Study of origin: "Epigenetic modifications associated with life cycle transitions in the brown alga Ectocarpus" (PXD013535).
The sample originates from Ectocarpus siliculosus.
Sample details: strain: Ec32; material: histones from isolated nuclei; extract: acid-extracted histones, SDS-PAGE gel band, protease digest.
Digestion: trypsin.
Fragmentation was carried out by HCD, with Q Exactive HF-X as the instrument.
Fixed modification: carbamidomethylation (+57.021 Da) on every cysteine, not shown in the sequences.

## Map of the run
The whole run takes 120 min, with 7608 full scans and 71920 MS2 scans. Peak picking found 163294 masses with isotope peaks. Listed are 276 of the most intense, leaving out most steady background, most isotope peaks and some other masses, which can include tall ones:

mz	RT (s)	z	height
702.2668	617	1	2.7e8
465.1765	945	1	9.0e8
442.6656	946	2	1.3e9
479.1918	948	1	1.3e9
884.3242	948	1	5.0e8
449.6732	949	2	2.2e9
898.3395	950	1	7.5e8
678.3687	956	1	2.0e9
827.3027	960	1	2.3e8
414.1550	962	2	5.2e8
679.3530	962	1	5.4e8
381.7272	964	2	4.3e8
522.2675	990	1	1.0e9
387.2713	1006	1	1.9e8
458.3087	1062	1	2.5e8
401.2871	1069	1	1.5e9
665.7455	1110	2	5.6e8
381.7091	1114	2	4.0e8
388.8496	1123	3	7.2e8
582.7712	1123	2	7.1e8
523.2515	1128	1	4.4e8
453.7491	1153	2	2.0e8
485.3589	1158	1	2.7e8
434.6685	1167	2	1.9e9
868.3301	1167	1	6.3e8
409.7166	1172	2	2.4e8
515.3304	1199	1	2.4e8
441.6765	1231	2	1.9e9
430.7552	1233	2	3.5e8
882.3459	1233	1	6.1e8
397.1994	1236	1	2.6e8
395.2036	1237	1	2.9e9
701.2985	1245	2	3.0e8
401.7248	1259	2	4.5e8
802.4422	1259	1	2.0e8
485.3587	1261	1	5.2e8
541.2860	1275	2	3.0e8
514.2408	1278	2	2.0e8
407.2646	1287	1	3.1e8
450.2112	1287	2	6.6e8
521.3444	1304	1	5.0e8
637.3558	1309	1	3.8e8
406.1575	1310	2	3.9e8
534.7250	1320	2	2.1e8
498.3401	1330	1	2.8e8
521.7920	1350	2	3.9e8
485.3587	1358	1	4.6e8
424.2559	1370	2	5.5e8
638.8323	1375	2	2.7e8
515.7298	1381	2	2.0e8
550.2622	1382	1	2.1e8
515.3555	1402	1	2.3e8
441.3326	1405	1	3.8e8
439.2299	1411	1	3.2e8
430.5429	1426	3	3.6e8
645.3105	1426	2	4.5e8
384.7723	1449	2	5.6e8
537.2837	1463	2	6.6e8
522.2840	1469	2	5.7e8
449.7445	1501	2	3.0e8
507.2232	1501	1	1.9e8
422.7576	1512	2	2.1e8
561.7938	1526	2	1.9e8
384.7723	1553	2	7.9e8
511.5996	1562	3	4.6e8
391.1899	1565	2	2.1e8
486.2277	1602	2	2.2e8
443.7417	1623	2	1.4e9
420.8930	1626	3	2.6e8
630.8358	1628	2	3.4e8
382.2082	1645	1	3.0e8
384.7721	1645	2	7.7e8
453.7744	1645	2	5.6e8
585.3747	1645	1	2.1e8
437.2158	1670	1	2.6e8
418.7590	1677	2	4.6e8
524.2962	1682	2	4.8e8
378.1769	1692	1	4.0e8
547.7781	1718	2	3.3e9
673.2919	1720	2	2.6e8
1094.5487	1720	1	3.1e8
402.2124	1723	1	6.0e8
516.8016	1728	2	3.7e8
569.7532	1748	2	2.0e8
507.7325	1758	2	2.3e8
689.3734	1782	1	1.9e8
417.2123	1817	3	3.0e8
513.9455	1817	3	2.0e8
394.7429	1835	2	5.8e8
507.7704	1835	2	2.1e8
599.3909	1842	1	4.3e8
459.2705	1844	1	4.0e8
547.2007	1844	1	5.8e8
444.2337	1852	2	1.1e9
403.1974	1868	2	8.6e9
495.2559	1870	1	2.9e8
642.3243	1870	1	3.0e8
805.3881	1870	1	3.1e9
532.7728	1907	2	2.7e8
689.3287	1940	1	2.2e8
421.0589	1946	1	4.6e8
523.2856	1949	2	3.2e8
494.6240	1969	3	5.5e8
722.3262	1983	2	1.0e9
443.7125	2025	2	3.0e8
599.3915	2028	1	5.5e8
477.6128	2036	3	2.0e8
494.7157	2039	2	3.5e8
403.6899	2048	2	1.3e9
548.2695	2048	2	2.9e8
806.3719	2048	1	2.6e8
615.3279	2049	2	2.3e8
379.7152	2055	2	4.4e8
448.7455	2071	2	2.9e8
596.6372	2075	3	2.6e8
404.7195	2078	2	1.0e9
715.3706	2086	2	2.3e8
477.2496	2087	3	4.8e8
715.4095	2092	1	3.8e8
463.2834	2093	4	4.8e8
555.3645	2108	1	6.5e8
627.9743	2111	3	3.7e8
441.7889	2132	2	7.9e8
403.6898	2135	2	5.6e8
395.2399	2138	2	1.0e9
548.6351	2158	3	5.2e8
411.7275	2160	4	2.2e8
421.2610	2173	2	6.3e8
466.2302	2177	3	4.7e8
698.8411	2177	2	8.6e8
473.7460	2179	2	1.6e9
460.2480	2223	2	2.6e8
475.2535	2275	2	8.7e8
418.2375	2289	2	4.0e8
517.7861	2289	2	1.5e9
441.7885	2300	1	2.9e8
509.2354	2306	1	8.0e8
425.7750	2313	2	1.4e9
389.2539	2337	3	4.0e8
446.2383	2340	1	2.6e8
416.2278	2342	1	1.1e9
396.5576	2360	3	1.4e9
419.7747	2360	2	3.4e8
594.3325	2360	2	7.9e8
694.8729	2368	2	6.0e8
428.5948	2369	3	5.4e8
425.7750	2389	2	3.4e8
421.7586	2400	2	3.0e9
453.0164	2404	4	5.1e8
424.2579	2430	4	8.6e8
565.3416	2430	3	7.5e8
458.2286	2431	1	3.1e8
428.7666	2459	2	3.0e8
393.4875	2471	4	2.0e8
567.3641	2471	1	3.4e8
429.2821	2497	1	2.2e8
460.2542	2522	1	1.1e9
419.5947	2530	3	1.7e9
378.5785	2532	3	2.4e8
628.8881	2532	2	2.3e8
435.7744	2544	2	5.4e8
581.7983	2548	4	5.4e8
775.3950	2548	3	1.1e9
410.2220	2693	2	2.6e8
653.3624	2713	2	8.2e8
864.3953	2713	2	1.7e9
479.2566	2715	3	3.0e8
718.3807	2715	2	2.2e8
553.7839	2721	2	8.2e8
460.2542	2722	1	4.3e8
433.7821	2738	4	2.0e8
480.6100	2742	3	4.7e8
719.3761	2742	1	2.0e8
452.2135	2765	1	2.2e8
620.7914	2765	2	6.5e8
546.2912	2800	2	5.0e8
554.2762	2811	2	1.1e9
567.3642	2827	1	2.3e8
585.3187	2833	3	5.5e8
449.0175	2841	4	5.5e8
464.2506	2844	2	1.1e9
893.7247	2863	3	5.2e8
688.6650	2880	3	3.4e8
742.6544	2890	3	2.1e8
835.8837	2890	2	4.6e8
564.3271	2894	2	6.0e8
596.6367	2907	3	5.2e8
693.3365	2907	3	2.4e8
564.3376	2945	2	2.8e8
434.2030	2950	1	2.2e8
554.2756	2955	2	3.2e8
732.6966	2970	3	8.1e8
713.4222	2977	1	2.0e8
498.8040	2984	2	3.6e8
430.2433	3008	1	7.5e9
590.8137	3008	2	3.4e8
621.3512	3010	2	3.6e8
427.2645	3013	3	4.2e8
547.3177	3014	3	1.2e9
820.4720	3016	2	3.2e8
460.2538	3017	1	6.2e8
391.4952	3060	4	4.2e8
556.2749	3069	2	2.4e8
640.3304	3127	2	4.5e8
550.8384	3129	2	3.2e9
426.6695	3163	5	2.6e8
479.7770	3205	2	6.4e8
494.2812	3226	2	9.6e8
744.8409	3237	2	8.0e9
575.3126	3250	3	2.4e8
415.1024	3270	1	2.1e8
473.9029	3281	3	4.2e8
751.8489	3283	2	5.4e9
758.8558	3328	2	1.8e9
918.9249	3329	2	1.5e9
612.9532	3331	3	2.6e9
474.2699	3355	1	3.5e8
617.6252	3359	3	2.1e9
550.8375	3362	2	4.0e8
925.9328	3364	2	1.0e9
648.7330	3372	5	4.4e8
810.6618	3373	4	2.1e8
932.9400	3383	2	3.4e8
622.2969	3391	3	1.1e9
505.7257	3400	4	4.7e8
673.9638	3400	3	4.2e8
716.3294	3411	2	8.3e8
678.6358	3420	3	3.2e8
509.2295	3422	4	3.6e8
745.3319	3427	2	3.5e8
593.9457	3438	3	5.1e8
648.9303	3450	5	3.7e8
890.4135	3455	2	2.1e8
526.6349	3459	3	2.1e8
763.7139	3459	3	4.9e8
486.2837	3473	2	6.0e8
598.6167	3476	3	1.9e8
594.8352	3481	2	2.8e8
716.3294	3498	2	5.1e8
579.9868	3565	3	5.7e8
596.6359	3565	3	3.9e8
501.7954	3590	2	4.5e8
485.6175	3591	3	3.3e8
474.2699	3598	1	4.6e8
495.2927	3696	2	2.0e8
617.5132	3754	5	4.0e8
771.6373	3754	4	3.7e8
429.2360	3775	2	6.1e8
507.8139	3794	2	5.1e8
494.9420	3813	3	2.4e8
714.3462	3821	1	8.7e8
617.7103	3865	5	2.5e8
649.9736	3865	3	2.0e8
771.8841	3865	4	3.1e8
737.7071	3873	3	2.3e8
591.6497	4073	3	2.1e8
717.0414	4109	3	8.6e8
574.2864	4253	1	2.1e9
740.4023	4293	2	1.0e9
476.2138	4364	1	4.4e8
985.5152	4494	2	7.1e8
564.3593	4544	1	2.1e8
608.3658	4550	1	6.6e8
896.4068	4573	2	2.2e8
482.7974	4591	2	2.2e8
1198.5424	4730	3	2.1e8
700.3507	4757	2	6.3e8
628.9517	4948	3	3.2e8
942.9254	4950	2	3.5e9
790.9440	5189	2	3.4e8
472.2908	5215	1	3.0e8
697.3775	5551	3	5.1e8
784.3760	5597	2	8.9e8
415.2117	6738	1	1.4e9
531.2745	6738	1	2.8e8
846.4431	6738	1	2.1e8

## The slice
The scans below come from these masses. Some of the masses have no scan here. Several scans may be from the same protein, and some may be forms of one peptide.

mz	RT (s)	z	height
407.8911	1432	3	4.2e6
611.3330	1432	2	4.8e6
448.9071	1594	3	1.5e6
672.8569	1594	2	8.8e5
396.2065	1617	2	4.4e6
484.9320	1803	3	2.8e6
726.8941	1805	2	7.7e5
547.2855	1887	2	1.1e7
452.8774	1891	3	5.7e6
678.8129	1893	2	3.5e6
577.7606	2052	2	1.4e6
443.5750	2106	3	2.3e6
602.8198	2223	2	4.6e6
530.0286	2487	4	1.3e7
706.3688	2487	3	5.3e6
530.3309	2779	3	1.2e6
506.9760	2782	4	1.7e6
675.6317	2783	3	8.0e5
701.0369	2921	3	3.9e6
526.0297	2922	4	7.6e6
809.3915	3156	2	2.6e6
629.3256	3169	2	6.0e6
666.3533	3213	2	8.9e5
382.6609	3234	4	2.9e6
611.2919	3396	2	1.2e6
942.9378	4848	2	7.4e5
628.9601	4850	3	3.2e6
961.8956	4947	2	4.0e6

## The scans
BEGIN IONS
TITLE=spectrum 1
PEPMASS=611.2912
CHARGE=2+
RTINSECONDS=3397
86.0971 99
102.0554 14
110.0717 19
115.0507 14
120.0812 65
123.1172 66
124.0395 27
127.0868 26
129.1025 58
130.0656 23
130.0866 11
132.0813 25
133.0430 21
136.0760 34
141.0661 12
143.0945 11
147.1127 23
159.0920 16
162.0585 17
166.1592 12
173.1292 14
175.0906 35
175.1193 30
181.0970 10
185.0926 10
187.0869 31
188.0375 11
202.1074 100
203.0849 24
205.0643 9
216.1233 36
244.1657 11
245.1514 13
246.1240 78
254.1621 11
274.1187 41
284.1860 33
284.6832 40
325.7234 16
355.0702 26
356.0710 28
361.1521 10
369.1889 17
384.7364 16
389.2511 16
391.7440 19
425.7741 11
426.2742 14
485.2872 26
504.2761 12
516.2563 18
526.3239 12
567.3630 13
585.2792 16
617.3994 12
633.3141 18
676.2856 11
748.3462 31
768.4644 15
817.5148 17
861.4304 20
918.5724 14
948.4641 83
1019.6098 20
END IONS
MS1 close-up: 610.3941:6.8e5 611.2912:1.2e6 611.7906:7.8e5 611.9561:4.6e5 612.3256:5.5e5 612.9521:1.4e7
Match: SWSIDEDTIR [99%]
Annotation: 86.0971 is Imm-L/I, 102.0554 is Imm-E, 159.0920 is Imm-W, 175.1193 is y1, 246.1240 is a2, 274.1187 is b2, 361.1521 is b3, 389.2511 is y3, 504.2761 is y4, 633.3141 is y5, 748.3462 is y6, 861.4304 is y7, 948.4641 is y8

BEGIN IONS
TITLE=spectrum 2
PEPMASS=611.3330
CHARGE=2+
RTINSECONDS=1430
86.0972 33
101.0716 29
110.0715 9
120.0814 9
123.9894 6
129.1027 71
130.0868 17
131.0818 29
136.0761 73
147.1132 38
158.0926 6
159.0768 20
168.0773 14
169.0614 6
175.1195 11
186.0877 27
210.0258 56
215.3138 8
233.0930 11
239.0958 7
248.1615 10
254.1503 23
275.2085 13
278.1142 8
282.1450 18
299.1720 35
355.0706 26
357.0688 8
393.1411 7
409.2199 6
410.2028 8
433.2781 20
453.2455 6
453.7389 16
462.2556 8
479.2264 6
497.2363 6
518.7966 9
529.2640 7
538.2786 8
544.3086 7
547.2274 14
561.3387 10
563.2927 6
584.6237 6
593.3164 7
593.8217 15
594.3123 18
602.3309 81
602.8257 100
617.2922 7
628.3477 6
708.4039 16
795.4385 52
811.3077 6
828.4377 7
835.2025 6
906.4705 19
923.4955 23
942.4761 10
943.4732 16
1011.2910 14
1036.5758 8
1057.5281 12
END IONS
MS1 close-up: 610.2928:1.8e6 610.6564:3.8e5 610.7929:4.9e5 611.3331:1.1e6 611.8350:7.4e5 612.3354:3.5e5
Match: QGIQSFQGTKK [99%]
Annotation: 86.0972 is Imm-L/I, 101.0716 is a1, 120.0814 is Imm-F, 129.1027 is y1-H2O, 130.0868 is y1-NH3, 131.0818 is int(GT-CO), 147.1132 is y1, 158.0926 is a2, 159.0768 is int(GT), 168.0773 is b2-H2O, 169.0614 is b2-NH3, 186.0877 is b2, 275.2085 is y2, 282.1450 is b3-NH3, 299.1720 is b3, 409.2199 is b4-H2O, 410.2028 is b4-NH3, 433.2781 is y4, 453.2455 is y8-H2O^2, 453.7389 is y8-NH3^2, 462.2556 is y8^2, 497.2363 is b5-NH3, 518.7966 is y9^2, 538.2786 is b10^2, 544.3086 is y5-NH3, 561.3387 is y5, 602.3309 is prec-H2O^2, 602.8257 is prec-NH3^2, 708.4039 is y6, 795.4385 is y7, 906.4705 is y8-NH3, 923.4955 is y8, 1036.5758 is y9

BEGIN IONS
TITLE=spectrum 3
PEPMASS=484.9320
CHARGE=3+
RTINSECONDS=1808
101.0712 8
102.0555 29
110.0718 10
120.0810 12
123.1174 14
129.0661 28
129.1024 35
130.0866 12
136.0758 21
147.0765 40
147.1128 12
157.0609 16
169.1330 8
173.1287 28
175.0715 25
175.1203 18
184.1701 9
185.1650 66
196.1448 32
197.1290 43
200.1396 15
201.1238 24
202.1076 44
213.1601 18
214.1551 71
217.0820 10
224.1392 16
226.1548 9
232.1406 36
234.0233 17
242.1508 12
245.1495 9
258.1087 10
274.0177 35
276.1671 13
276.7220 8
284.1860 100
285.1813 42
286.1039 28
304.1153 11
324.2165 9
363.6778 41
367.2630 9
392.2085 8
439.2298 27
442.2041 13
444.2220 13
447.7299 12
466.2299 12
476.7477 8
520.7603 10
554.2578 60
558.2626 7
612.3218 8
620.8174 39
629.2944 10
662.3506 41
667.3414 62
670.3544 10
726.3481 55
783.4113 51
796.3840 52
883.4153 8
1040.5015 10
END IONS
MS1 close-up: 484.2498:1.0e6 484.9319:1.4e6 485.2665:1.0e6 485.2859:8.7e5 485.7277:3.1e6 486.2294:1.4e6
Match: IVTVEQPKNPDGR [99%]
Annotation: 101.0712 is Imm-Q, 102.0555 is Imm-E, 175.1203 is y1, 185.1650 is a2, 213.1601 is b2, 232.1406 is y2, 392.2085 is y7^2, 444.2220 is y4, 447.7299 is y8-NH3^2, 520.7603 is y9^2, 558.2626 is y5, 620.8174 is y11^2, 670.3544 is y12^2, 783.4113 is y7, 1040.5015 is y9
Probably mixed in: SSELDYTR/2 at m/z 485.73, with 175.0715 is b2, 276.1671 is y2, 304.1153 is b3, 439.2298 is y3, 554.2578 is y4, 667.3414 is y5, 796.3840 is y6, 883.4153 is y7

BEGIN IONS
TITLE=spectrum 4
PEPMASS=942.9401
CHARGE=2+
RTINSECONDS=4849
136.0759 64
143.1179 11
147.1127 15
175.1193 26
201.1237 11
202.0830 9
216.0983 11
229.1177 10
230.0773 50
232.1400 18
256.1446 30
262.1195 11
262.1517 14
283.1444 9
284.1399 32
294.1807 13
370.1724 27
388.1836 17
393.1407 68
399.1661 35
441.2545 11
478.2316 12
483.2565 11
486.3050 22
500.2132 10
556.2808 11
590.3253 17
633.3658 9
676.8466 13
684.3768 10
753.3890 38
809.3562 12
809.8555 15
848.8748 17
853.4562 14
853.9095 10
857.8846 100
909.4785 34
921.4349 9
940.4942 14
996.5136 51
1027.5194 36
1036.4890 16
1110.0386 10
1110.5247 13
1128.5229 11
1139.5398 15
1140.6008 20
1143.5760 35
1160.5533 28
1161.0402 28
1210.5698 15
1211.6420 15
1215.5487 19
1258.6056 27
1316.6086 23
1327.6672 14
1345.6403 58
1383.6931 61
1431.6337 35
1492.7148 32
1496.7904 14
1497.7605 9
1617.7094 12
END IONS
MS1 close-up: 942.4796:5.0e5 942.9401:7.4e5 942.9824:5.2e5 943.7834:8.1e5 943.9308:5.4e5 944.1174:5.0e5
Match: GLPWDTSDDDVKDFFK [99%]
Annotation: 143.1179 is a2, 147.1127 is y1, 294.1807 is y2, 399.1661 is int(PWD), 441.2545 is y3, 500.2132 is int(PWDT), 556.2808 is y4, 684.3768 is y5, 809.3562 is y13^2, 809.8555 is y13^2 isotope, 848.8748 is y14-H2O^2, 857.8846 is y14^2, 1110.5247 is y9-H2O, 1128.5229 is y9, 1215.5487 is y10, 1316.6086 is y11, 1431.6337 is y12, 1617.7094 is y13
Probably mixed in: TANTIGDALSSGYFPTLR/2 at m/z 942.48, with 175.1193 is y1, 388.1836 is b4, 486.3050 is y4, 853.4562 is y7, 940.4942 is y8, 1027.5194 is y9, 1140.6008 is y10, 1211.6420 is y11, 1383.6931 is y13

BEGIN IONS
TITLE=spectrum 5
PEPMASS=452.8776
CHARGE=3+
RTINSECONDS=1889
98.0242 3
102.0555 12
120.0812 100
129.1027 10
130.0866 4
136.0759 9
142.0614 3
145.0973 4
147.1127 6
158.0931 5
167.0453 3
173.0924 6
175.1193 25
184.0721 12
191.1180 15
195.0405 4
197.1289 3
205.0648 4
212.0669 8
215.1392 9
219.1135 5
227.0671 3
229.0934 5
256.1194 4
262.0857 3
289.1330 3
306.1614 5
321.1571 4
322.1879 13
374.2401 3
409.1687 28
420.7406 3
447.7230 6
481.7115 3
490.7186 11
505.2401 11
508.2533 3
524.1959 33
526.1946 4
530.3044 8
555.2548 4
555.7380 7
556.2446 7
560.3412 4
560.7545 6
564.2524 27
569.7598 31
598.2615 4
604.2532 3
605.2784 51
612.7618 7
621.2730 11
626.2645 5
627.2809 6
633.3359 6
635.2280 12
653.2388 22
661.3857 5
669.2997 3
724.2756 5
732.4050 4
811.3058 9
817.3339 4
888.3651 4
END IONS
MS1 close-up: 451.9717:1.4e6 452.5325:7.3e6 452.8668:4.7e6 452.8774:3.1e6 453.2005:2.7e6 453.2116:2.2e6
Match: FAEDRETGEFR [99%]
Annotation: 102.0555 is Imm-E, 120.0812 is Imm-F, 158.0931 is y1-NH3, 175.1193 is y1, 191.1180 is a2, 219.1135 is b2, 322.1879 is y2, 447.7230 is y7^2, 505.2401 is y8^2, 508.2533 is y4, 560.7545 is y9-H2O^2, 569.7598 is y9^2, 605.2784 is y10^2

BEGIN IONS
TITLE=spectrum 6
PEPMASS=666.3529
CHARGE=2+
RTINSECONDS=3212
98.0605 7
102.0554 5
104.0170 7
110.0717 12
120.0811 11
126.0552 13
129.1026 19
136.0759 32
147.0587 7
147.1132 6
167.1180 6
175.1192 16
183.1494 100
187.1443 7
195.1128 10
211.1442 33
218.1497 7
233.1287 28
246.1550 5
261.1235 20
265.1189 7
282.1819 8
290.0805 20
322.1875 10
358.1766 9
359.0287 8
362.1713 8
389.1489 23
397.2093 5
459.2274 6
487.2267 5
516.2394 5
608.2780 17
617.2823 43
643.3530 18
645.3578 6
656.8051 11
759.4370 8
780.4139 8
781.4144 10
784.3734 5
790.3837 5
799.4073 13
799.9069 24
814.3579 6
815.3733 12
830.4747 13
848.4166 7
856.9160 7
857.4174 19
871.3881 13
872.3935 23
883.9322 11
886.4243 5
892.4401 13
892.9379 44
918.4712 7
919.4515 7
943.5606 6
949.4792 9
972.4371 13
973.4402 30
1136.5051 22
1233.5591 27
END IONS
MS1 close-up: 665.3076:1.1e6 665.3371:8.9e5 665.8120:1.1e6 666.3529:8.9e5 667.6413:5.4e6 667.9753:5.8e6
Match: no confident match

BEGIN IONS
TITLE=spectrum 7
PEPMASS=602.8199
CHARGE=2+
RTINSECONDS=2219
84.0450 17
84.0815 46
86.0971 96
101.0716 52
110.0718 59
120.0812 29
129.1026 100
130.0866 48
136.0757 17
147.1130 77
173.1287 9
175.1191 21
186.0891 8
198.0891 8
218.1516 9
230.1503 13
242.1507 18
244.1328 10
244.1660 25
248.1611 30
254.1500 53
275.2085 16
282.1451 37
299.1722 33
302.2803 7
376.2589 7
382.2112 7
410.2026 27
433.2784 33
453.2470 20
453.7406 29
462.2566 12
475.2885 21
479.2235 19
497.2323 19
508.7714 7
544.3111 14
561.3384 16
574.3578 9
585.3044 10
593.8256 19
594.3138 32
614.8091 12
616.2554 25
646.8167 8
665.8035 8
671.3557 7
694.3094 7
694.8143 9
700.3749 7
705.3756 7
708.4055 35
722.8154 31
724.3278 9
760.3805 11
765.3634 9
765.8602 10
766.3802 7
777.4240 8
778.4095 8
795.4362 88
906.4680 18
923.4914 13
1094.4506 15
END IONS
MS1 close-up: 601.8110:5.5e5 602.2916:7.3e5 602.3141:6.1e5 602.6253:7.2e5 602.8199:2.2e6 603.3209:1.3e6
Compared with scan 2, the neutral mass is about 17.03 Da lighter. The peaks in common include scan 2's y1, y2, y4, y5, y6, y7, y8 and y8^2. Moved by the same mass: scan 2's b3 to 282.1451.
Match: [-17.0265]-QGIQSFQGTKK [99%]
Annotation: 84.0450 is a1, 84.0815 is Imm-K-NH3, 86.0971 is Imm-L/I, 101.0716 is Imm-Q, 120.0812 is Imm-F, 129.1026 is y1-H2O, 130.0866 is y1-NH3, 147.1130 is y1, 186.0891 is int(QG), 230.1503 is int(TK), 242.1507 is int(IQ), 254.1500 is a3, 275.2085 is y2, 282.1451 is b3, 299.1722 is int(GIQ), 376.2589 is y3, 382.2112 is a4, 410.2026 is b4, 433.2784 is y4, 453.2470 is y8-H2O^2, 453.7406 is y8-NH3^2, 462.2566 is y8^2, 479.2235 is b5-H2O, 497.2323 is b5, 544.3111 is y5-NH3, 561.3384 is y5, 593.8256 is prec-H2O^2, 594.3138 is prec-NH3^2, 708.4055 is y6, 777.4240 is y7-H2O, 778.4095 is y7-NH3, 795.4362 is y7, 906.4680 is y8-NH3, 923.4914 is y8

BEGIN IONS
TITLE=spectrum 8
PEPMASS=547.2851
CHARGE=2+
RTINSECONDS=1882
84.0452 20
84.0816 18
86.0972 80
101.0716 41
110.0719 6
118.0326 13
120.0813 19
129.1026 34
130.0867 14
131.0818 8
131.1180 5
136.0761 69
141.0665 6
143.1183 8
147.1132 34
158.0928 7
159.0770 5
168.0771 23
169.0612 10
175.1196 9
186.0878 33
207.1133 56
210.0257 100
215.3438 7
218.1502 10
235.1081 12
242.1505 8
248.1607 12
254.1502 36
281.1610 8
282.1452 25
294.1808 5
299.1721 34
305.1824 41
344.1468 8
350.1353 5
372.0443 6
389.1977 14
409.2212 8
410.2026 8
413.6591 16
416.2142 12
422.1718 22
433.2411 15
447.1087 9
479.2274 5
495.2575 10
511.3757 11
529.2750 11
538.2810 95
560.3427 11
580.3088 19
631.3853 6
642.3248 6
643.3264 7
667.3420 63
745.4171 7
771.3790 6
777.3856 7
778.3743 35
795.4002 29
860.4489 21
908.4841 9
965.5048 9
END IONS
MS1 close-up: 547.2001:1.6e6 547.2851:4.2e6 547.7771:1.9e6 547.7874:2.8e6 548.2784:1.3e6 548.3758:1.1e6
Relative to scan 2, the neutral mass is about 128.10 Da lighter. Shared peaks include that scan's b2, b3 and y1. Shifted by that mass: that scan's y4 to 305.1824 (y3 here), y5 to 433.2411 (y4 here), y6 to 580.3088 (y5 here), y7 to 667.3420 (y6 here), y8 to 795.4002 (y7 here).
Match: QGIQSFQGTK [99%]
Annotation: 84.0452 is Imm-Q-NH3, 84.0816 is Imm-K-NH3, 86.0972 is Imm-L/I, 101.0716 is a1, 120.0813 is Imm-F, 129.1026 is y1-H2O, 130.0867 is y1-NH3, 131.0818 is int(GT-CO), 141.0665 is int(GT-H2O), 147.1132 is y1, 158.0928 is a2, 159.0770 is int(GT), 168.0771 is b2-H2O, 169.0612 is b2-NH3, 186.0878 is b2, 242.1505 is int(IQ), 248.1607 is y2, 281.1610 is b3-H2O, 282.1452 is b3-NH3, 299.1721 is b3, 305.1824 is y3, 389.1977 is y7-H2O^2, 409.2212 is b4-H2O, 410.2026 is b4-NH3, 416.2142 is y4-NH3, 433.2411 is y4, 538.2810 is prec-H2O^2, 580.3088 is y5, 643.3264 is b6-H2O, 667.3420 is y6, 771.3790 is b7-H2O, 777.3856 is y7-H2O, 778.3743 is y7-NH3, 795.4002 is y7, 908.4841 is y8, 965.5048 is y9
Probably mixed in: AYDNATAAVAK/2 at m/z 547.78, with 218.1502 is y2, 235.1081 is b2, 350.1353 is b3, 560.3427 is y6, 745.4171 is y8, 860.4489 is y9

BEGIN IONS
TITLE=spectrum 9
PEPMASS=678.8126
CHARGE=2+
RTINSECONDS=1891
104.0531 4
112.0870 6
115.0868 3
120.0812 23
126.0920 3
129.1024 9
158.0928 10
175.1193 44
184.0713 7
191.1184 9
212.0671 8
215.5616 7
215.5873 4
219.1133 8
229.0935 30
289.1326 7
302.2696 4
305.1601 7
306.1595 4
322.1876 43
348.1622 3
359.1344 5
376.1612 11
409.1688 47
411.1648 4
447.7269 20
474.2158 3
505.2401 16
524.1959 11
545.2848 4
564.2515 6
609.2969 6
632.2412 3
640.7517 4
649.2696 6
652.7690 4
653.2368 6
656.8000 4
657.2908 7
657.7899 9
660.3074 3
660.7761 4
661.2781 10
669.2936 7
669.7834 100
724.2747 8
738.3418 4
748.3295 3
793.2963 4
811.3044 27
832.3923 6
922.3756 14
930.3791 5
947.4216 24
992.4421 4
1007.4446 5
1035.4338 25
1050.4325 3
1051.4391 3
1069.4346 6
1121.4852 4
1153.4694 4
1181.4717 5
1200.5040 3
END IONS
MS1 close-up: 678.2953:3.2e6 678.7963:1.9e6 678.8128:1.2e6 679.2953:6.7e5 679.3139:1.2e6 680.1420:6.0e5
Same neutral mass as scan 5, in a different charge state and at about the same time. The peaks in common include that scan's b2, y1, y2, y7^2 and y8^2.
Match: FAEDRETGEFR [99%]
Annotation: 112.0870 is Imm-R-NH3, 120.0812 is Imm-F, 158.0928 is y1-NH3, 175.1193 is y1, 191.1184 is a2, 219.1133 is b2, 305.1601 is y2-NH3, 322.1876 is y2, 447.7269 is y7^2, 505.2401 is y8^2, 609.2969 is y5, 738.3418 is y6, 748.3295 is b6, 992.4421 is y8-NH3, 1007.4446 is a9, 1035.4338 is b9, 1121.4852 is y9-NH3

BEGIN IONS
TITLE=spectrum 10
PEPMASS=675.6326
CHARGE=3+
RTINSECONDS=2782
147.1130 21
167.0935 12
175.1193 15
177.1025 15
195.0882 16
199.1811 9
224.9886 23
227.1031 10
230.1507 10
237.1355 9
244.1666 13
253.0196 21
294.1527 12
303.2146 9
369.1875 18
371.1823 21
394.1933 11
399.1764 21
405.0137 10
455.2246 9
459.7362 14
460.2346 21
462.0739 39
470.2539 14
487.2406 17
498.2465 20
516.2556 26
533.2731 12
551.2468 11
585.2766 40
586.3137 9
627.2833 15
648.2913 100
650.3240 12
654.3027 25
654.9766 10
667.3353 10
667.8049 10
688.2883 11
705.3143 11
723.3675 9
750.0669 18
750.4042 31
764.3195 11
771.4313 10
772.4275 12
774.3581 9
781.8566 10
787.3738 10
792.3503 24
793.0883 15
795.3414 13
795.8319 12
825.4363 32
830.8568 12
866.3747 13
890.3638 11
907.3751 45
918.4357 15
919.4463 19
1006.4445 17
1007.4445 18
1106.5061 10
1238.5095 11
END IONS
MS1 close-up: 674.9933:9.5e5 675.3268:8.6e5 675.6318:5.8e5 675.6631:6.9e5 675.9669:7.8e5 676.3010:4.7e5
Match: GFGHVEFYDGEHVDAAM[+15.9949]K [99%]
Annotation: 147.1130 is y1, 177.1025 is a2, 230.1507 is y2-CH4SO, 294.1527 is y2, 371.1823 is a4, 394.1933 is y7^2, 399.1764 is b4, 470.2539 is a5, 498.2465 is b5, 551.2468 is y5, 627.2833 is b6, 650.3240 is y6, 654.3027 is prec-CH4SO^3, 688.2883 is b12^2, 764.3195 is y13^2, 774.3581 is b7, 787.3738 is y7, 795.3414 is b14^2, 830.8568 is b15^2, 866.3747 is b16^2, 1238.5095 is b11
Probably mixed in: VDDKTIVM[+15.9949]VVDSGDDDRK/3 at m/z 674.99, with 303.2146 is y2, 648.2913 is y5, 705.3143 is y6, 792.3503 is y7, 907.3751 is y8, 1006.4445 is y9

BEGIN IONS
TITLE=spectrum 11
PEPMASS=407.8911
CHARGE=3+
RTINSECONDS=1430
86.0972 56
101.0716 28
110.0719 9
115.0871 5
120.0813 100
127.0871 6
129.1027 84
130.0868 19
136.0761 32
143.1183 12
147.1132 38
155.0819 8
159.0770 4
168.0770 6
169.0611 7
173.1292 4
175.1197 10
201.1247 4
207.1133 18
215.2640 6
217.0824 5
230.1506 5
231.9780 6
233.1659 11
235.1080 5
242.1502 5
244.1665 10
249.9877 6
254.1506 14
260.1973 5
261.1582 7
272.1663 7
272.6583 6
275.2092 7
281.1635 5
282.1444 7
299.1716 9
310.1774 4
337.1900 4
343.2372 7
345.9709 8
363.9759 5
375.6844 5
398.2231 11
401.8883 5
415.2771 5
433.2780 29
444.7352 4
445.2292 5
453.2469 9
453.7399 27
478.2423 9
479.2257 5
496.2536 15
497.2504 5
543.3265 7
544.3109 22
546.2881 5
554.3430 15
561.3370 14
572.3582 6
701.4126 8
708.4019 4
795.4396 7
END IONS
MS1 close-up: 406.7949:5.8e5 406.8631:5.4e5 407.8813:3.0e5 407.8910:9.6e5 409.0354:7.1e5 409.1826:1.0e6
The same neutral mass as scan 2, in a different charge state and at about the same time. The peaks in common include scan 2's b3, y1, y2, y4, y5, y6 and y7.
Match: QGIQSFQGTKK [99%]
Annotation: 86.0972 is Imm-L/I, 101.0716 is a1, 120.0813 is Imm-F, 129.1027 is y1-H2O, 130.0868 is y1-NH3, 147.1132 is y1, 159.0770 is int(GT), 168.0770 is b2-H2O, 169.0611 is b2-NH3, 207.1133 is int(SF-CO), 230.1506 is int(TK), 235.1080 is int(SF), 242.1502 is int(IQ), 272.1663 is y5-H2O^2, 272.6583 is y5-NH3^2, 275.2092 is y2, 281.1635 is b3-H2O, 282.1444 is b3-NH3, 299.1716 is b3, 398.2231 is y7^2, 401.8883 is prec-H2O^3, 433.2780 is y4, 453.2469 is y8-H2O^2, 453.7399 is y8-NH3^2, 496.2536 is b5-H2O, 543.3265 is y5-H2O, 544.3109 is y5-NH3, 561.3370 is y5, 708.4019 is y6, 795.4396 is y7

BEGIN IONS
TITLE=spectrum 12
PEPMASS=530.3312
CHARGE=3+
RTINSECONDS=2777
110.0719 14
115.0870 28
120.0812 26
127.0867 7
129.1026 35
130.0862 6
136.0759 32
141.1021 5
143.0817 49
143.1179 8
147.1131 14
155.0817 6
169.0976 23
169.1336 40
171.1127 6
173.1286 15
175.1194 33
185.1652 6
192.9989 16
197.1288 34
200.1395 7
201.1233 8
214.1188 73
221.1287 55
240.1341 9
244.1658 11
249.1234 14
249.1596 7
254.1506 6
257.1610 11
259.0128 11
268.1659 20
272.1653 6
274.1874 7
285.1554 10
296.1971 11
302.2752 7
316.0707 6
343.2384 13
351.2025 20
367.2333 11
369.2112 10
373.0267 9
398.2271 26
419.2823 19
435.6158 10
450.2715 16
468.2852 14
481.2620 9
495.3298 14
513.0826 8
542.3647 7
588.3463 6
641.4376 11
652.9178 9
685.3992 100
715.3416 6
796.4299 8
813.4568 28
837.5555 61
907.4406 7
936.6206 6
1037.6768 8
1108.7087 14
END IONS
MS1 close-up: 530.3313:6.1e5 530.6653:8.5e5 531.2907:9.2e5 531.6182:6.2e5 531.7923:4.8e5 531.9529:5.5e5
Match: AAAAPVATVPVVAKPVK [99%]
Annotation: 115.0870 is a2, 129.1026 is y1-H2O, 130.0862 is y1-NH3, 143.0817 is b2, 147.1131 is y1, 214.1188 is b3, 240.1341 is int(AAP), 257.1610 is a4, 268.1659 is int(APV), 285.1554 is b4, 296.1971 is int(VPV), 343.2384 is y3, 367.2333 is int(PVVA), 369.2112 is int(PVAT), 419.2823 is y8^2, 468.2852 is int(PVATV), 495.3298 is int(PVVAK), 542.3647 is y5, 641.4376 is y6, 652.9178 is y13^2, 837.5555 is y8, 936.6206 is y9, 1037.6768 is y10, 1108.7087 is y11

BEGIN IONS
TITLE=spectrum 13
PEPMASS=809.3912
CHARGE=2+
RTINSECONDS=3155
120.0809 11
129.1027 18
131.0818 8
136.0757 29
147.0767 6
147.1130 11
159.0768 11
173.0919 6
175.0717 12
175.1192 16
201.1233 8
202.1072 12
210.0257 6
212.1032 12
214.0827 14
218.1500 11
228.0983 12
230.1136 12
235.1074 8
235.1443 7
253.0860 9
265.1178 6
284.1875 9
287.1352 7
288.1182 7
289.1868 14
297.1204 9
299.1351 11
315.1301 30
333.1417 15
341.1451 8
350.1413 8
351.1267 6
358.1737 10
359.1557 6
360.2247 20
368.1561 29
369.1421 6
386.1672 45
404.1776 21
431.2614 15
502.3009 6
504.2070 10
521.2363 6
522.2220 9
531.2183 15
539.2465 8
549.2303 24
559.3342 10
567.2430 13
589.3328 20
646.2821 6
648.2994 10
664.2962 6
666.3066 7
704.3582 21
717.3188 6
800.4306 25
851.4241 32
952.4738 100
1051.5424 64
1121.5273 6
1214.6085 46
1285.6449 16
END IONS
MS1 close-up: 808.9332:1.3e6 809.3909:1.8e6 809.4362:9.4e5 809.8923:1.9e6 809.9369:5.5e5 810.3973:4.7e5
Match: SSGTAYVTFDSAAAAAK [99%]
Annotation: 120.0809 is Imm-F, 129.1027 is y1-H2O, 131.0818 is int(GT-CO), 136.0757 is Imm-Y, 147.0767 is a2, 147.1130 is y1, 159.0768 is int(GT), 173.0919 is int(TA), 175.0717 is b2, 201.1233 is y2-NH3, 212.1032 is int(GTA-H2O), 214.0827 is b3-H2O, 218.1500 is y2, 230.1136 is int(GTA), 235.1074 is int(AY), 289.1868 is y3, 315.1301 is b4-H2O, 333.1417 is b4, 360.2247 is y4, 386.1672 is b5-H2O, 404.1776 is b5, 431.2614 is y5, 502.3009 is y6, 539.2465 is a6, 549.2303 is b6-H2O, 567.2430 is b6, 589.3328 is y7, 648.2994 is b7-H2O, 666.3066 is b7, 704.3582 is y8, 851.4241 is y9, 952.4738 is y10, 1051.5424 is y11, 1214.6085 is y12, 1285.6449 is y13

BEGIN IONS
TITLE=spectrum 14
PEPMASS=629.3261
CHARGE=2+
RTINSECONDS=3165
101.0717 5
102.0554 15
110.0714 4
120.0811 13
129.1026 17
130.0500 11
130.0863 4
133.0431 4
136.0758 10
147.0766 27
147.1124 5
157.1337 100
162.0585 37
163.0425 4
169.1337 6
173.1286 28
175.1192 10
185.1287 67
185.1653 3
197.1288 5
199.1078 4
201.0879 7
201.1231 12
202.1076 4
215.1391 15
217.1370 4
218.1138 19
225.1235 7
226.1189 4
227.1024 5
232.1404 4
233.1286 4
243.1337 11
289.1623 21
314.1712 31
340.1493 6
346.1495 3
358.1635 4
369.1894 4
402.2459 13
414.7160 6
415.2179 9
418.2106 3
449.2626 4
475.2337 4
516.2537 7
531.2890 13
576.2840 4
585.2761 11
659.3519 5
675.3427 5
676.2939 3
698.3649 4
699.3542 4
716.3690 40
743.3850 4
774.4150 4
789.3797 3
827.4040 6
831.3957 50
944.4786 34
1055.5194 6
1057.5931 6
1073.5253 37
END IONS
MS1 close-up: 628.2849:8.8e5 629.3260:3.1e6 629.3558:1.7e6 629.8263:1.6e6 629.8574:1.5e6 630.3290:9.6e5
Match: AIELDGQELGGR [99%]
Annotation: 101.0717 is Imm-Q, 102.0554 is Imm-E, 157.1337 is a2, 175.1192 is y1, 185.1287 is b2, 215.1391 is int(IE-CO), 225.1235 is int(IE-H2O), 232.1404 is y2, 243.1337 is int(IE), 289.1623 is y3, 314.1712 is b3, 340.1493 is int(ELD-H2O), 358.1635 is int(ELD), 402.2459 is y4, 531.2890 is y5, 659.3519 is y6, 698.3649 is y7-H2O, 716.3690 is y7, 831.3957 is y8, 944.4786 is y9, 1055.5194 is y10-H2O, 1073.5253 is y10

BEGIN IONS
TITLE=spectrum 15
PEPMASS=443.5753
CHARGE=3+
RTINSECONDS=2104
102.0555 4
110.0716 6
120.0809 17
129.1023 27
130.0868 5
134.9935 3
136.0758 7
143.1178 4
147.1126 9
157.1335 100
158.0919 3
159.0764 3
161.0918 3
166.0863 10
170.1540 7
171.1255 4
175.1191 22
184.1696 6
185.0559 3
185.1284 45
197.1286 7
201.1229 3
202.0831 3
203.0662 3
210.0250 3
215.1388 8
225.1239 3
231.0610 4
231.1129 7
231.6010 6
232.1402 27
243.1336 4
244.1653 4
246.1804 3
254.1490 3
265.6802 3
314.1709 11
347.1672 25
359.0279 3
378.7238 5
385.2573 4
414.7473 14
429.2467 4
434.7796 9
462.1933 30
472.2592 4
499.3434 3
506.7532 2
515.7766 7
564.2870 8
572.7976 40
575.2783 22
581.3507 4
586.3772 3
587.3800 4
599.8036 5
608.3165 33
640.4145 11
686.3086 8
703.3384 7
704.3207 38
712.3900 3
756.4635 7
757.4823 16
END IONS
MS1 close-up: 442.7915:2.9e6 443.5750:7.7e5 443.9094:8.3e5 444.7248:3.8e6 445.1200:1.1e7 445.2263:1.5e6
Match: LANSDVMGRPIR [99%]
Annotation: 157.1335 is a2, 158.0919 is y1-NH3, 175.1191 is y1, 185.0559 is int(SD-H2O), 185.1284 is b2, 202.0831 is int(NS), 203.0662 is int(SD), 385.2573 is y3, 414.7473 is y7^2, 472.2592 is y8^2, 515.7766 is y9^2, 564.2870 is y10-NH3^2, 572.7976 is y10^2, 581.3507 is y5-NH3, 599.8036 is y11-NH3^2, 608.3165 is y11^2, 712.3900 is y6-NH3

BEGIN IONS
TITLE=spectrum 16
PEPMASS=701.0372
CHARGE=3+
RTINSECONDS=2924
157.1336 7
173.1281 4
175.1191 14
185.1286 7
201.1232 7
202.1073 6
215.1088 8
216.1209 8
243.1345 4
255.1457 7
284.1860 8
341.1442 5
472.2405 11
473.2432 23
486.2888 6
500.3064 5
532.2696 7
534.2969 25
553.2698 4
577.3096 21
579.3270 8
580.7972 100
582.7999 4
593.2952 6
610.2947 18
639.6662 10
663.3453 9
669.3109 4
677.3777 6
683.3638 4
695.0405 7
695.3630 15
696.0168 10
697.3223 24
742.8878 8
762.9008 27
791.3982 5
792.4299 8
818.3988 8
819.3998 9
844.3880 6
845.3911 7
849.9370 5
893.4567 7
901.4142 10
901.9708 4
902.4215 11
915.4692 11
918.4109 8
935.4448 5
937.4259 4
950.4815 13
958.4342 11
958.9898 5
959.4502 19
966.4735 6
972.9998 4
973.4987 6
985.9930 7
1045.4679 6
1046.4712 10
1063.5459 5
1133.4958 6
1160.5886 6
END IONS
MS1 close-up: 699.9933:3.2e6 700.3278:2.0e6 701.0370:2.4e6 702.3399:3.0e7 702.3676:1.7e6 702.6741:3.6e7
Compared with scan 15, the neutral mass is about 772.39 Da heavier. The peaks in common include scan 15's b2 and y1. Shifted by that mass, divided by the ion's charge: scan 15's y9^2 to 901.9708 (y16^2 here), y10^2 to 958.9898 (y17^2 here).
Match: LANSDVMGRPIRVDYAAPR [90%]
Annotation: 157.1336 is a2, 175.1191 is y1, 185.1286 is b2, 255.1457 is y2-NH3, 577.3096 is y5, 579.3270 is y10^2, 639.6662 is y17^3, 663.3453 is y18^3, 677.3777 is y12-NH3^2, 695.0405 is prec-H2O^3, 695.3630 is prec-NH3^3, 742.8878 is y13-NH3^2, 762.9008 is b14^2, 791.3982 is y7, 792.4299 is y14-NH3^2, 849.9370 is y15-NH3^2, 893.4567 is y16-NH3^2, 901.9708 is y16^2, 915.4692 is b17^2, 950.4815 is y17-NH3^2, 958.9898 is y17^2, 985.9930 is y18-NH3^2

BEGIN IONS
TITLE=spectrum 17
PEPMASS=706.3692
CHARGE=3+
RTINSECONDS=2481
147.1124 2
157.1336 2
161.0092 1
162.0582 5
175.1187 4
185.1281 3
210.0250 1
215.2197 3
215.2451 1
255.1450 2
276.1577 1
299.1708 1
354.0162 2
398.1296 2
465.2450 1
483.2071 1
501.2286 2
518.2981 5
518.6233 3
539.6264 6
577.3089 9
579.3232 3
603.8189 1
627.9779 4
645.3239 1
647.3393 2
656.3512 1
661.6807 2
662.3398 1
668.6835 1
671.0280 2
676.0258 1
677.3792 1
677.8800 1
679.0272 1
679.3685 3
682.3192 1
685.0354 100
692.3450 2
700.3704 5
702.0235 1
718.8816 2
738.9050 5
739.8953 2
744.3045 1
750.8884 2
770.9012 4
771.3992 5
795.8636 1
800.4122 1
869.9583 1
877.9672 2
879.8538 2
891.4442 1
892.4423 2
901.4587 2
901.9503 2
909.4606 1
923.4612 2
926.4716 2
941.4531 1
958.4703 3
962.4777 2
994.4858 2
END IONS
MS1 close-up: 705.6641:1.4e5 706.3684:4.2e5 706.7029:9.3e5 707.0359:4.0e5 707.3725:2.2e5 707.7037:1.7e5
Compared with scan 16, this peptide measures about 16.00 Da heavier. Recurring here: scan 16's b2, y1, y5 and y10^2. Shifted by that mass, divided by the ion's charge: that scan's b14^2 to 770.9012, b17^2 to 923.4612.
Match: LANSDVM[+15.9949]GRPIRVDYAAPR [90%]
Annotation: 157.1336 is a2, 175.1187 is y1, 185.1281 is b2, 255.1450 is y2-NH3, 299.1708 is b3, 501.2286 is b5, 577.3089 is y5, 579.3232 is y10^2, 685.0354 is prec-CH4SO^3, 700.3704 is prec-H2O^3, 750.8884 is y13-NH3^2, 770.9012 is b14^2, 771.3992 is b14^2 isotope, 901.4587 is y16-NH3^2, 923.4612 is b17^2, 958.4703 is y17-NH3^2

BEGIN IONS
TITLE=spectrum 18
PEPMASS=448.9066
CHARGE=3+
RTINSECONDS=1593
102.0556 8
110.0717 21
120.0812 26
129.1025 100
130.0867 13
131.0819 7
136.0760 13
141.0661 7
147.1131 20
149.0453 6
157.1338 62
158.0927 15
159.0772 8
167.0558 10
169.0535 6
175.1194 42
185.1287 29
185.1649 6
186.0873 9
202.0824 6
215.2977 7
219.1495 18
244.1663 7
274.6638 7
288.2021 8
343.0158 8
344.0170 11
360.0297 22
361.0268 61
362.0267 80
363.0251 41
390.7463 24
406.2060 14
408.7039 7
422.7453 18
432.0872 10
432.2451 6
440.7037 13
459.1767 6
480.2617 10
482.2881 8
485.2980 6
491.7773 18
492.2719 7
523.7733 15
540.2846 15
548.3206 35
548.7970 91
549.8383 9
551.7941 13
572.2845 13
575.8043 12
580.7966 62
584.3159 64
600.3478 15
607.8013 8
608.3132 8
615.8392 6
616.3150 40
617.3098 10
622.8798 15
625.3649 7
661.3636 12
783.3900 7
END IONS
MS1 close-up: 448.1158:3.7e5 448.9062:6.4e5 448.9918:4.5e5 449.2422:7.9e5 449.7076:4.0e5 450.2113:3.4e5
Relative to scan 15, the neutral mass is about 15.99 Da heavier. Recurring here: that scan's b2 and y1. Shifted by that mass, divided by the ion's charge: scan 15's y7^2 to 422.7453, y8^2 to 480.2617, y9^2 to 523.7733, y10^2 to 580.7966, y11^2 to 616.3150.
Match: LANSDVM[+15.9949]GRPIR [99%]
Annotation: 157.1338 is a2, 158.0927 is y1-NH3, 175.1194 is y1, 185.1287 is b2, 288.2021 is y2, 390.7463 is y7-CH4SO^2, 422.7453 is y7^2, 480.2617 is y8^2, 491.7773 is y9-CH4SO^2, 523.7733 is y9^2, 548.7970 is y10-CH4SO^2, 572.2845 is y10-NH3^2, 580.7966 is y10^2, 584.3159 is y11-CH4SO^2, 607.8013 is y11-NH3^2, 616.3150 is y11^2

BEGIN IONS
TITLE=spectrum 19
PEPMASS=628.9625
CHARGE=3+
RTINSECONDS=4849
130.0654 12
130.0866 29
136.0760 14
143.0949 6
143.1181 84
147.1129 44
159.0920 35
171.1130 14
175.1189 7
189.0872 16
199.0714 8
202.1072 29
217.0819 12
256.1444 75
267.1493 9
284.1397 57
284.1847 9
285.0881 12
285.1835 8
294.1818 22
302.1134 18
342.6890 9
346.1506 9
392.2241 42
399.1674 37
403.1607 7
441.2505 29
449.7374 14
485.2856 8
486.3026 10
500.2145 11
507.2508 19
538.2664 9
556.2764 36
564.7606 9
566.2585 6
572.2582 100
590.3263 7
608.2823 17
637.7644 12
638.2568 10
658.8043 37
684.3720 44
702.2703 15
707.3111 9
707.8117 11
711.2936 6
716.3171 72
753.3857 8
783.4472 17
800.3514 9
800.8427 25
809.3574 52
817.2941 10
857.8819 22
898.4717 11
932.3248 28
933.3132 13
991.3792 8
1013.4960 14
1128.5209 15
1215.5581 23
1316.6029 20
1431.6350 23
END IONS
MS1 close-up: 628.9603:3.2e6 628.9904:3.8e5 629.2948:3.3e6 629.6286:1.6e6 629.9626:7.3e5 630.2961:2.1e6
The same neutral mass as scan 4, in a different charge state and at about the same time. Recurring here: that scan's y4, y5, y9, y10, y11, y12, y13^2 and y14^2.
Match: GLPWDTSDDDVKDFFK [99%]
Annotation: 130.0866 is y1-NH3, 143.1181 is a2, 147.1129 is y1, 159.0920 is Imm-W, 171.1130 is b2, 189.0872 is int(TS), 199.0714 is int(DT-H2O), 217.0819 is int(DT), 256.1444 is int(PW-CO), 284.1397 is int(PW), 294.1818 is y2, 302.1134 is int(WD), 342.6890 is y5^2, 392.2241 is y6^2, 399.1674 is int(PWD), 403.1607 is int(WDT), 441.2505 is y3, 449.7374 is y7^2, 500.2145 is int(PWDT), 507.2508 is y8^2, 538.2664 is y4-H2O, 556.2764 is y4, 564.7606 is y9^2, 572.2582 is y14^3, 608.2823 is y10^2, 658.8043 is y11^2, 684.3720 is y5, 702.2703 is int(PWDTSD), 707.3111 is y12-H2O^2, 707.8117 is y12-NH3^2, 716.3171 is y12^2, 783.4472 is y6, 800.3514 is y13-H2O^2, 800.8427 is y13-NH3^2, 809.3574 is y13^2, 857.8819 is y14^2, 898.4717 is y7, 1013.4960 is y8, 1128.5209 is y9, 1215.5581 is y10, 1316.6029 is y11, 1431.6350 is y12

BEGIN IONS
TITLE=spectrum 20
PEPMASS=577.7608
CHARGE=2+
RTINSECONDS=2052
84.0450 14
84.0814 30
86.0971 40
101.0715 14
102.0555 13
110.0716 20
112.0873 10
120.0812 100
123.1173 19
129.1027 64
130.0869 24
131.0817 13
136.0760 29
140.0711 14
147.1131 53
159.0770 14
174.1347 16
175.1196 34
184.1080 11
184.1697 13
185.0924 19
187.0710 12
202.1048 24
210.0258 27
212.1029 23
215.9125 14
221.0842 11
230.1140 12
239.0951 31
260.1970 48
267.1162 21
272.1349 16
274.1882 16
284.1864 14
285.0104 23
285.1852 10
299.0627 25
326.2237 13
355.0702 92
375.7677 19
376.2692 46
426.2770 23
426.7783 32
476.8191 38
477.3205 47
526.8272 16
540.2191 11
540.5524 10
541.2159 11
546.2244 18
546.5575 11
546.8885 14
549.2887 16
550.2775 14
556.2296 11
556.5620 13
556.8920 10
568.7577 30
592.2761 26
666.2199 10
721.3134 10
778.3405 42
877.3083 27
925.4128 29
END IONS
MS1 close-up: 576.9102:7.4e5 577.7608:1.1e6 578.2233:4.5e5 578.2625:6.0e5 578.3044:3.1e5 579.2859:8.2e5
Match: QTFGECGDIK [99%]
Annotation: 84.0450 is Imm-E-H2O, 84.0814 is Imm-K-NH3, 86.0971 is Imm-L/I, 101.0715 is a1, 102.0555 is Imm-E, 120.0812 is Imm-F, 129.1027 is y1-H2O, 130.0869 is y1-NH3, 147.1131 is y1, 212.1029 is b2-H2O, 230.1140 is b2, 260.1970 is y2, 546.2244 is b5-NH3, 568.7577 is prec-H2O^2, 592.2761 is y5, 721.3134 is y6, 778.3405 is y7, 877.3083 is b8-H2O, 925.4128 is y8

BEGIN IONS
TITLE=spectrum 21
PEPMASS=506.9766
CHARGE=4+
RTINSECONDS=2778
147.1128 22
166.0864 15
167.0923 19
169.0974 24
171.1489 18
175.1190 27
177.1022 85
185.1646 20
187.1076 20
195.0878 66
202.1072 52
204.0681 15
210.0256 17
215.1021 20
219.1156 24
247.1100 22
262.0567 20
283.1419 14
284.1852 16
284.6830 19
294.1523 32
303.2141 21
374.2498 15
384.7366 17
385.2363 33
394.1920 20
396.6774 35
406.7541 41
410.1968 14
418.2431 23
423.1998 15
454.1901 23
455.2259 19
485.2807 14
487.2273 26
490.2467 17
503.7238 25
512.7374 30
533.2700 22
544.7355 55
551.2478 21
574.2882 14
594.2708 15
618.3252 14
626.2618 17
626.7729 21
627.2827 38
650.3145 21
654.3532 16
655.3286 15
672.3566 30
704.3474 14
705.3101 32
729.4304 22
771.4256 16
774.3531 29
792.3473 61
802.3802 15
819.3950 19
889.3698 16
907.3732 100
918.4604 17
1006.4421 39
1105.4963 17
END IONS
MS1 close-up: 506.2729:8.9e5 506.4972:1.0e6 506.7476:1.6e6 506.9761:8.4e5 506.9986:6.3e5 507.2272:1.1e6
Same neutral mass as scan 10, in a different charge state and at about the same time. Recurring here: scan 10's b6, b7, y1, y2, y5, y6 and y7^2.
Match: GFGHVEFYDGEHVDAAM[+15.9949]K [99%]
Annotation: 147.1128 is y1, 177.1022 is a2, 294.1523 is y2, 394.1920 is y7^2, 423.1998 is int(GHVE), 455.2259 is y9-CH4SO^2, 487.2273 is y9^2, 512.7374 is y10-CH4SO^2, 544.7355 is y10^2, 551.2478 is y5, 594.2708 is y11-CH4SO^2, 626.2618 is y11^2, 627.2827 is b6, 650.3145 is y6, 774.3531 is b7
Probably mixed in: VDDKTIVM[+15.9949]VVDSGDDDRK/4 at m/z 506.50, with 215.1021 is b2, 303.2141 is y2, 533.2700 is y4, 672.3566 is b6, 705.3101 is y6, 771.4256 is b7, 792.3473 is y7, 907.3732 is y8, 918.4604 is b8, 1006.4421 is y9

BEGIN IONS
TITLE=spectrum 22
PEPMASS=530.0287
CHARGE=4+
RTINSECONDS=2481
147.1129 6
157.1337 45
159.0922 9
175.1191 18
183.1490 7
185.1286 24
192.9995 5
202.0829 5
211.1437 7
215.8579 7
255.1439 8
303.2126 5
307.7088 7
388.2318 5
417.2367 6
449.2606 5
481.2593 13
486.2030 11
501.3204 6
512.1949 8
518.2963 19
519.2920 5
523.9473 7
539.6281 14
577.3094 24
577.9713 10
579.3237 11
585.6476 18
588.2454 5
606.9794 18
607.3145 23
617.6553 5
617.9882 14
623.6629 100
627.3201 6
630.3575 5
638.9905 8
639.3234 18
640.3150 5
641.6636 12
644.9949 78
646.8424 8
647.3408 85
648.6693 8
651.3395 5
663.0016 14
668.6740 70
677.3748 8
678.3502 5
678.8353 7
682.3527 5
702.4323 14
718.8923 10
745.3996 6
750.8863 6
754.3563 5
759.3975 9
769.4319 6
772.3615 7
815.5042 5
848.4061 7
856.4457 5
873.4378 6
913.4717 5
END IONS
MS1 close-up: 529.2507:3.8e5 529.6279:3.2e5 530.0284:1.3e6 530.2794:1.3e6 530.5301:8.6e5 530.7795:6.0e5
Same neutral mass as scan 17, at another charge and at about the same time. Recurring here: scan 17's b2, y1, y5 and y10^2.
Match: LANSDVM[+15.9949]GRPIRVDYAAPR [99%]
Annotation: 157.1337 is a2, 175.1191 is y1, 185.1286 is b2, 255.1439 is y2-NH3, 539.6281 is y14^3, 577.3094 is y5, 577.9713 is y15^3, 579.3237 is y10^2, 606.9794 is y16^3, 607.3145 is y16^3 isotope, 644.9949 is y17^3, 668.6740 is y18^3, 677.3748 is y12-NH3^2, 750.8863 is y13-NH3^2, 759.3975 is y13^2

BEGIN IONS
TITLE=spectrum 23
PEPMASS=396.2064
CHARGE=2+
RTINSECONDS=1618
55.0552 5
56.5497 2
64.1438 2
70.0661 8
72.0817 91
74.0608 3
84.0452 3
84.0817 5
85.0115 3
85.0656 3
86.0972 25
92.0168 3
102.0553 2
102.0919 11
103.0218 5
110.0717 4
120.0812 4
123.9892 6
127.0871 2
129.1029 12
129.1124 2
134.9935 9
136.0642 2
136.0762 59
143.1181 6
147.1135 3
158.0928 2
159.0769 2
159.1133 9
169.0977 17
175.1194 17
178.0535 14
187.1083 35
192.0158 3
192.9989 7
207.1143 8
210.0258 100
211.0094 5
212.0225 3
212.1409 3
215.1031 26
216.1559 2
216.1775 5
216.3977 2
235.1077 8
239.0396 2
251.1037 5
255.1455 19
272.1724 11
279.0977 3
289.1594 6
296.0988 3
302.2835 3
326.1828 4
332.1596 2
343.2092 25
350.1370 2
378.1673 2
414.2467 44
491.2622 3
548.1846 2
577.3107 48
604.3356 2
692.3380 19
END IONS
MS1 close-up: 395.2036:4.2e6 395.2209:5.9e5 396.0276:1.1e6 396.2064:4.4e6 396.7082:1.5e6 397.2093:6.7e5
Match: VDYAAPR [99%]
Annotation: 70.0661 is Imm-P, 72.0817 is Imm-V, 129.1124 is Imm-R, 136.0762 is Imm-Y, 158.0928 is y1-NH3, 169.0977 is int(AP), 175.1194 is y1, 187.1083 is a2, 207.1143 is int(YA-CO), 215.1031 is b2, 235.1077 is int(YA), 251.1037 is int(DY-CO), 255.1455 is y2-NH3, 272.1724 is y2, 279.0977 is int(DY), 289.1594 is y5^2, 326.1828 is y3-NH3, 343.2092 is y3, 350.1370 is int(DYA), 378.1673 is b3, 414.2467 is y4, 577.3107 is y5, 692.3380 is y6

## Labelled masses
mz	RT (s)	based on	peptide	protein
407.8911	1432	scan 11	QGIQSFQGTKK	Protein for assembly of pre-ribosomal particles containing 18S rRNA (D8LF99)
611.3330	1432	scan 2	QGIQSFQGTKK	Protein for assembly of pre-ribosomal particles containing 18S rRNA (D8LF99)
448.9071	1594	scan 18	LANSDVM[+15.9949]GRPIR	Protein for assembly of pre-ribosomal particles containing 18S rRNA (D8LF99)
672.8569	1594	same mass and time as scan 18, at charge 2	LANSDVM[+15.9949]GRPIR	Protein for assembly of pre-ribosomal particles containing 18S rRNA (D8LF99)
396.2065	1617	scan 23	VDYAAPR	Protein for assembly of pre-ribosomal particles containing 18S rRNA (D8LF99)
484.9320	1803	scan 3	IVTVEQPKNPDGR	Protein for assembly of pre-ribosomal particles containing 18S rRNA (D8LF99)
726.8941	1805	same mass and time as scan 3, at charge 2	IVTVEQPKNPDGR	Protein for assembly of pre-ribosomal particles containing 18S rRNA (D8LF99)
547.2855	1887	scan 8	QGIQSFQGTK	Protein for assembly of pre-ribosomal particles containing 18S rRNA (D8LF99)
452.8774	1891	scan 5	FAEDRETGEFR	Protein for assembly of pre-ribosomal particles containing 18S rRNA (D8LF99)
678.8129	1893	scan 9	FAEDRETGEFR	Protein for assembly of pre-ribosomal particles containing 18S rRNA (D8LF99)
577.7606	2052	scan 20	QTFGECGDIK	Protein for assembly of pre-ribosomal particles containing 18S rRNA (D8LF99)
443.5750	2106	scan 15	LANSDVMGRPIR	Protein for assembly of pre-ribosomal particles containing 18S rRNA (D8LF99)
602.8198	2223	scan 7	[-17.0265]-QGIQSFQGTKK	Protein for assembly of pre-ribosomal particles containing 18S rRNA (D8LF99)
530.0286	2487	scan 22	LANSDVM[+15.9949]GRPIRVDYAAPR	Protein for assembly of pre-ribosomal particles containing 18S rRNA (D8LF99)
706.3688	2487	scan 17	LANSDVM[+15.9949]GRPIRVDYAAPR	Protein for assembly of pre-ribosomal particles containing 18S rRNA (D8LF99)
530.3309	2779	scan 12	AAAAPVATVPVVAKPVK	Protein for assembly of pre-ribosomal particles containing 18S rRNA (D8LF99)
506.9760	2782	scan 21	GFGHVEFYDGEHVDAAM[+15.9949]K	Protein for assembly of pre-ribosomal particles containing 18S rRNA (D8LF99)
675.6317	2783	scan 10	GFGHVEFYDGEHVDAAM[+15.9949]K	Protein for assembly of pre-ribosomal particles containing 18S rRNA (D8LF99)
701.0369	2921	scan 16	LANSDVMGRPIRVDYAAPR	Protein for assembly of pre-ribosomal particles containing 18S rRNA (D8LF99)
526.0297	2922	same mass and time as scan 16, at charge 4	LANSDVMGRPIRVDYAAPR	Protein for assembly of pre-ribosomal particles containing 18S rRNA (D8LF99)
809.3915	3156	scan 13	SSGTAYVTFDSAAAAAK	Protein for assembly of pre-ribosomal particles containing 18S rRNA (D8LF99)
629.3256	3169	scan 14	AIELDGQELGGR	Protein for assembly of pre-ribosomal particles containing 18S rRNA (D8LF99)
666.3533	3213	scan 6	unlabelled	-
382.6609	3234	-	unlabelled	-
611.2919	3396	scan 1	SWSIDEDTIR	Protein for assembly of pre-ribosomal particles containing 18S rRNA (D8LF99)
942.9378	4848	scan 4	GLPWDTSDDDVKDFFK	Protein for assembly of pre-ribosomal particles containing 18S rRNA (D8LF99)
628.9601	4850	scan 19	GLPWDTSDDDVKDFFK	Protein for assembly of pre-ribosomal particles containing 18S rRNA (D8LF99)
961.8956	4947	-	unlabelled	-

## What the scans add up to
- Scans 1, 2, 3, 4, 5, 7, 8, 9, 10, 11, 12, 13, 14, 15, 16, 17, 18, 19, 20, 21, 22 and 23: 14 peptides of Protein for assembly of pre-ribosomal particles containing 18S rRNA (Esi_0145_0036, D8LF99). These scans cover residues 24-40, 288-303, 308-349, 384-403, 407-454 and 504-514 of its 517 residues.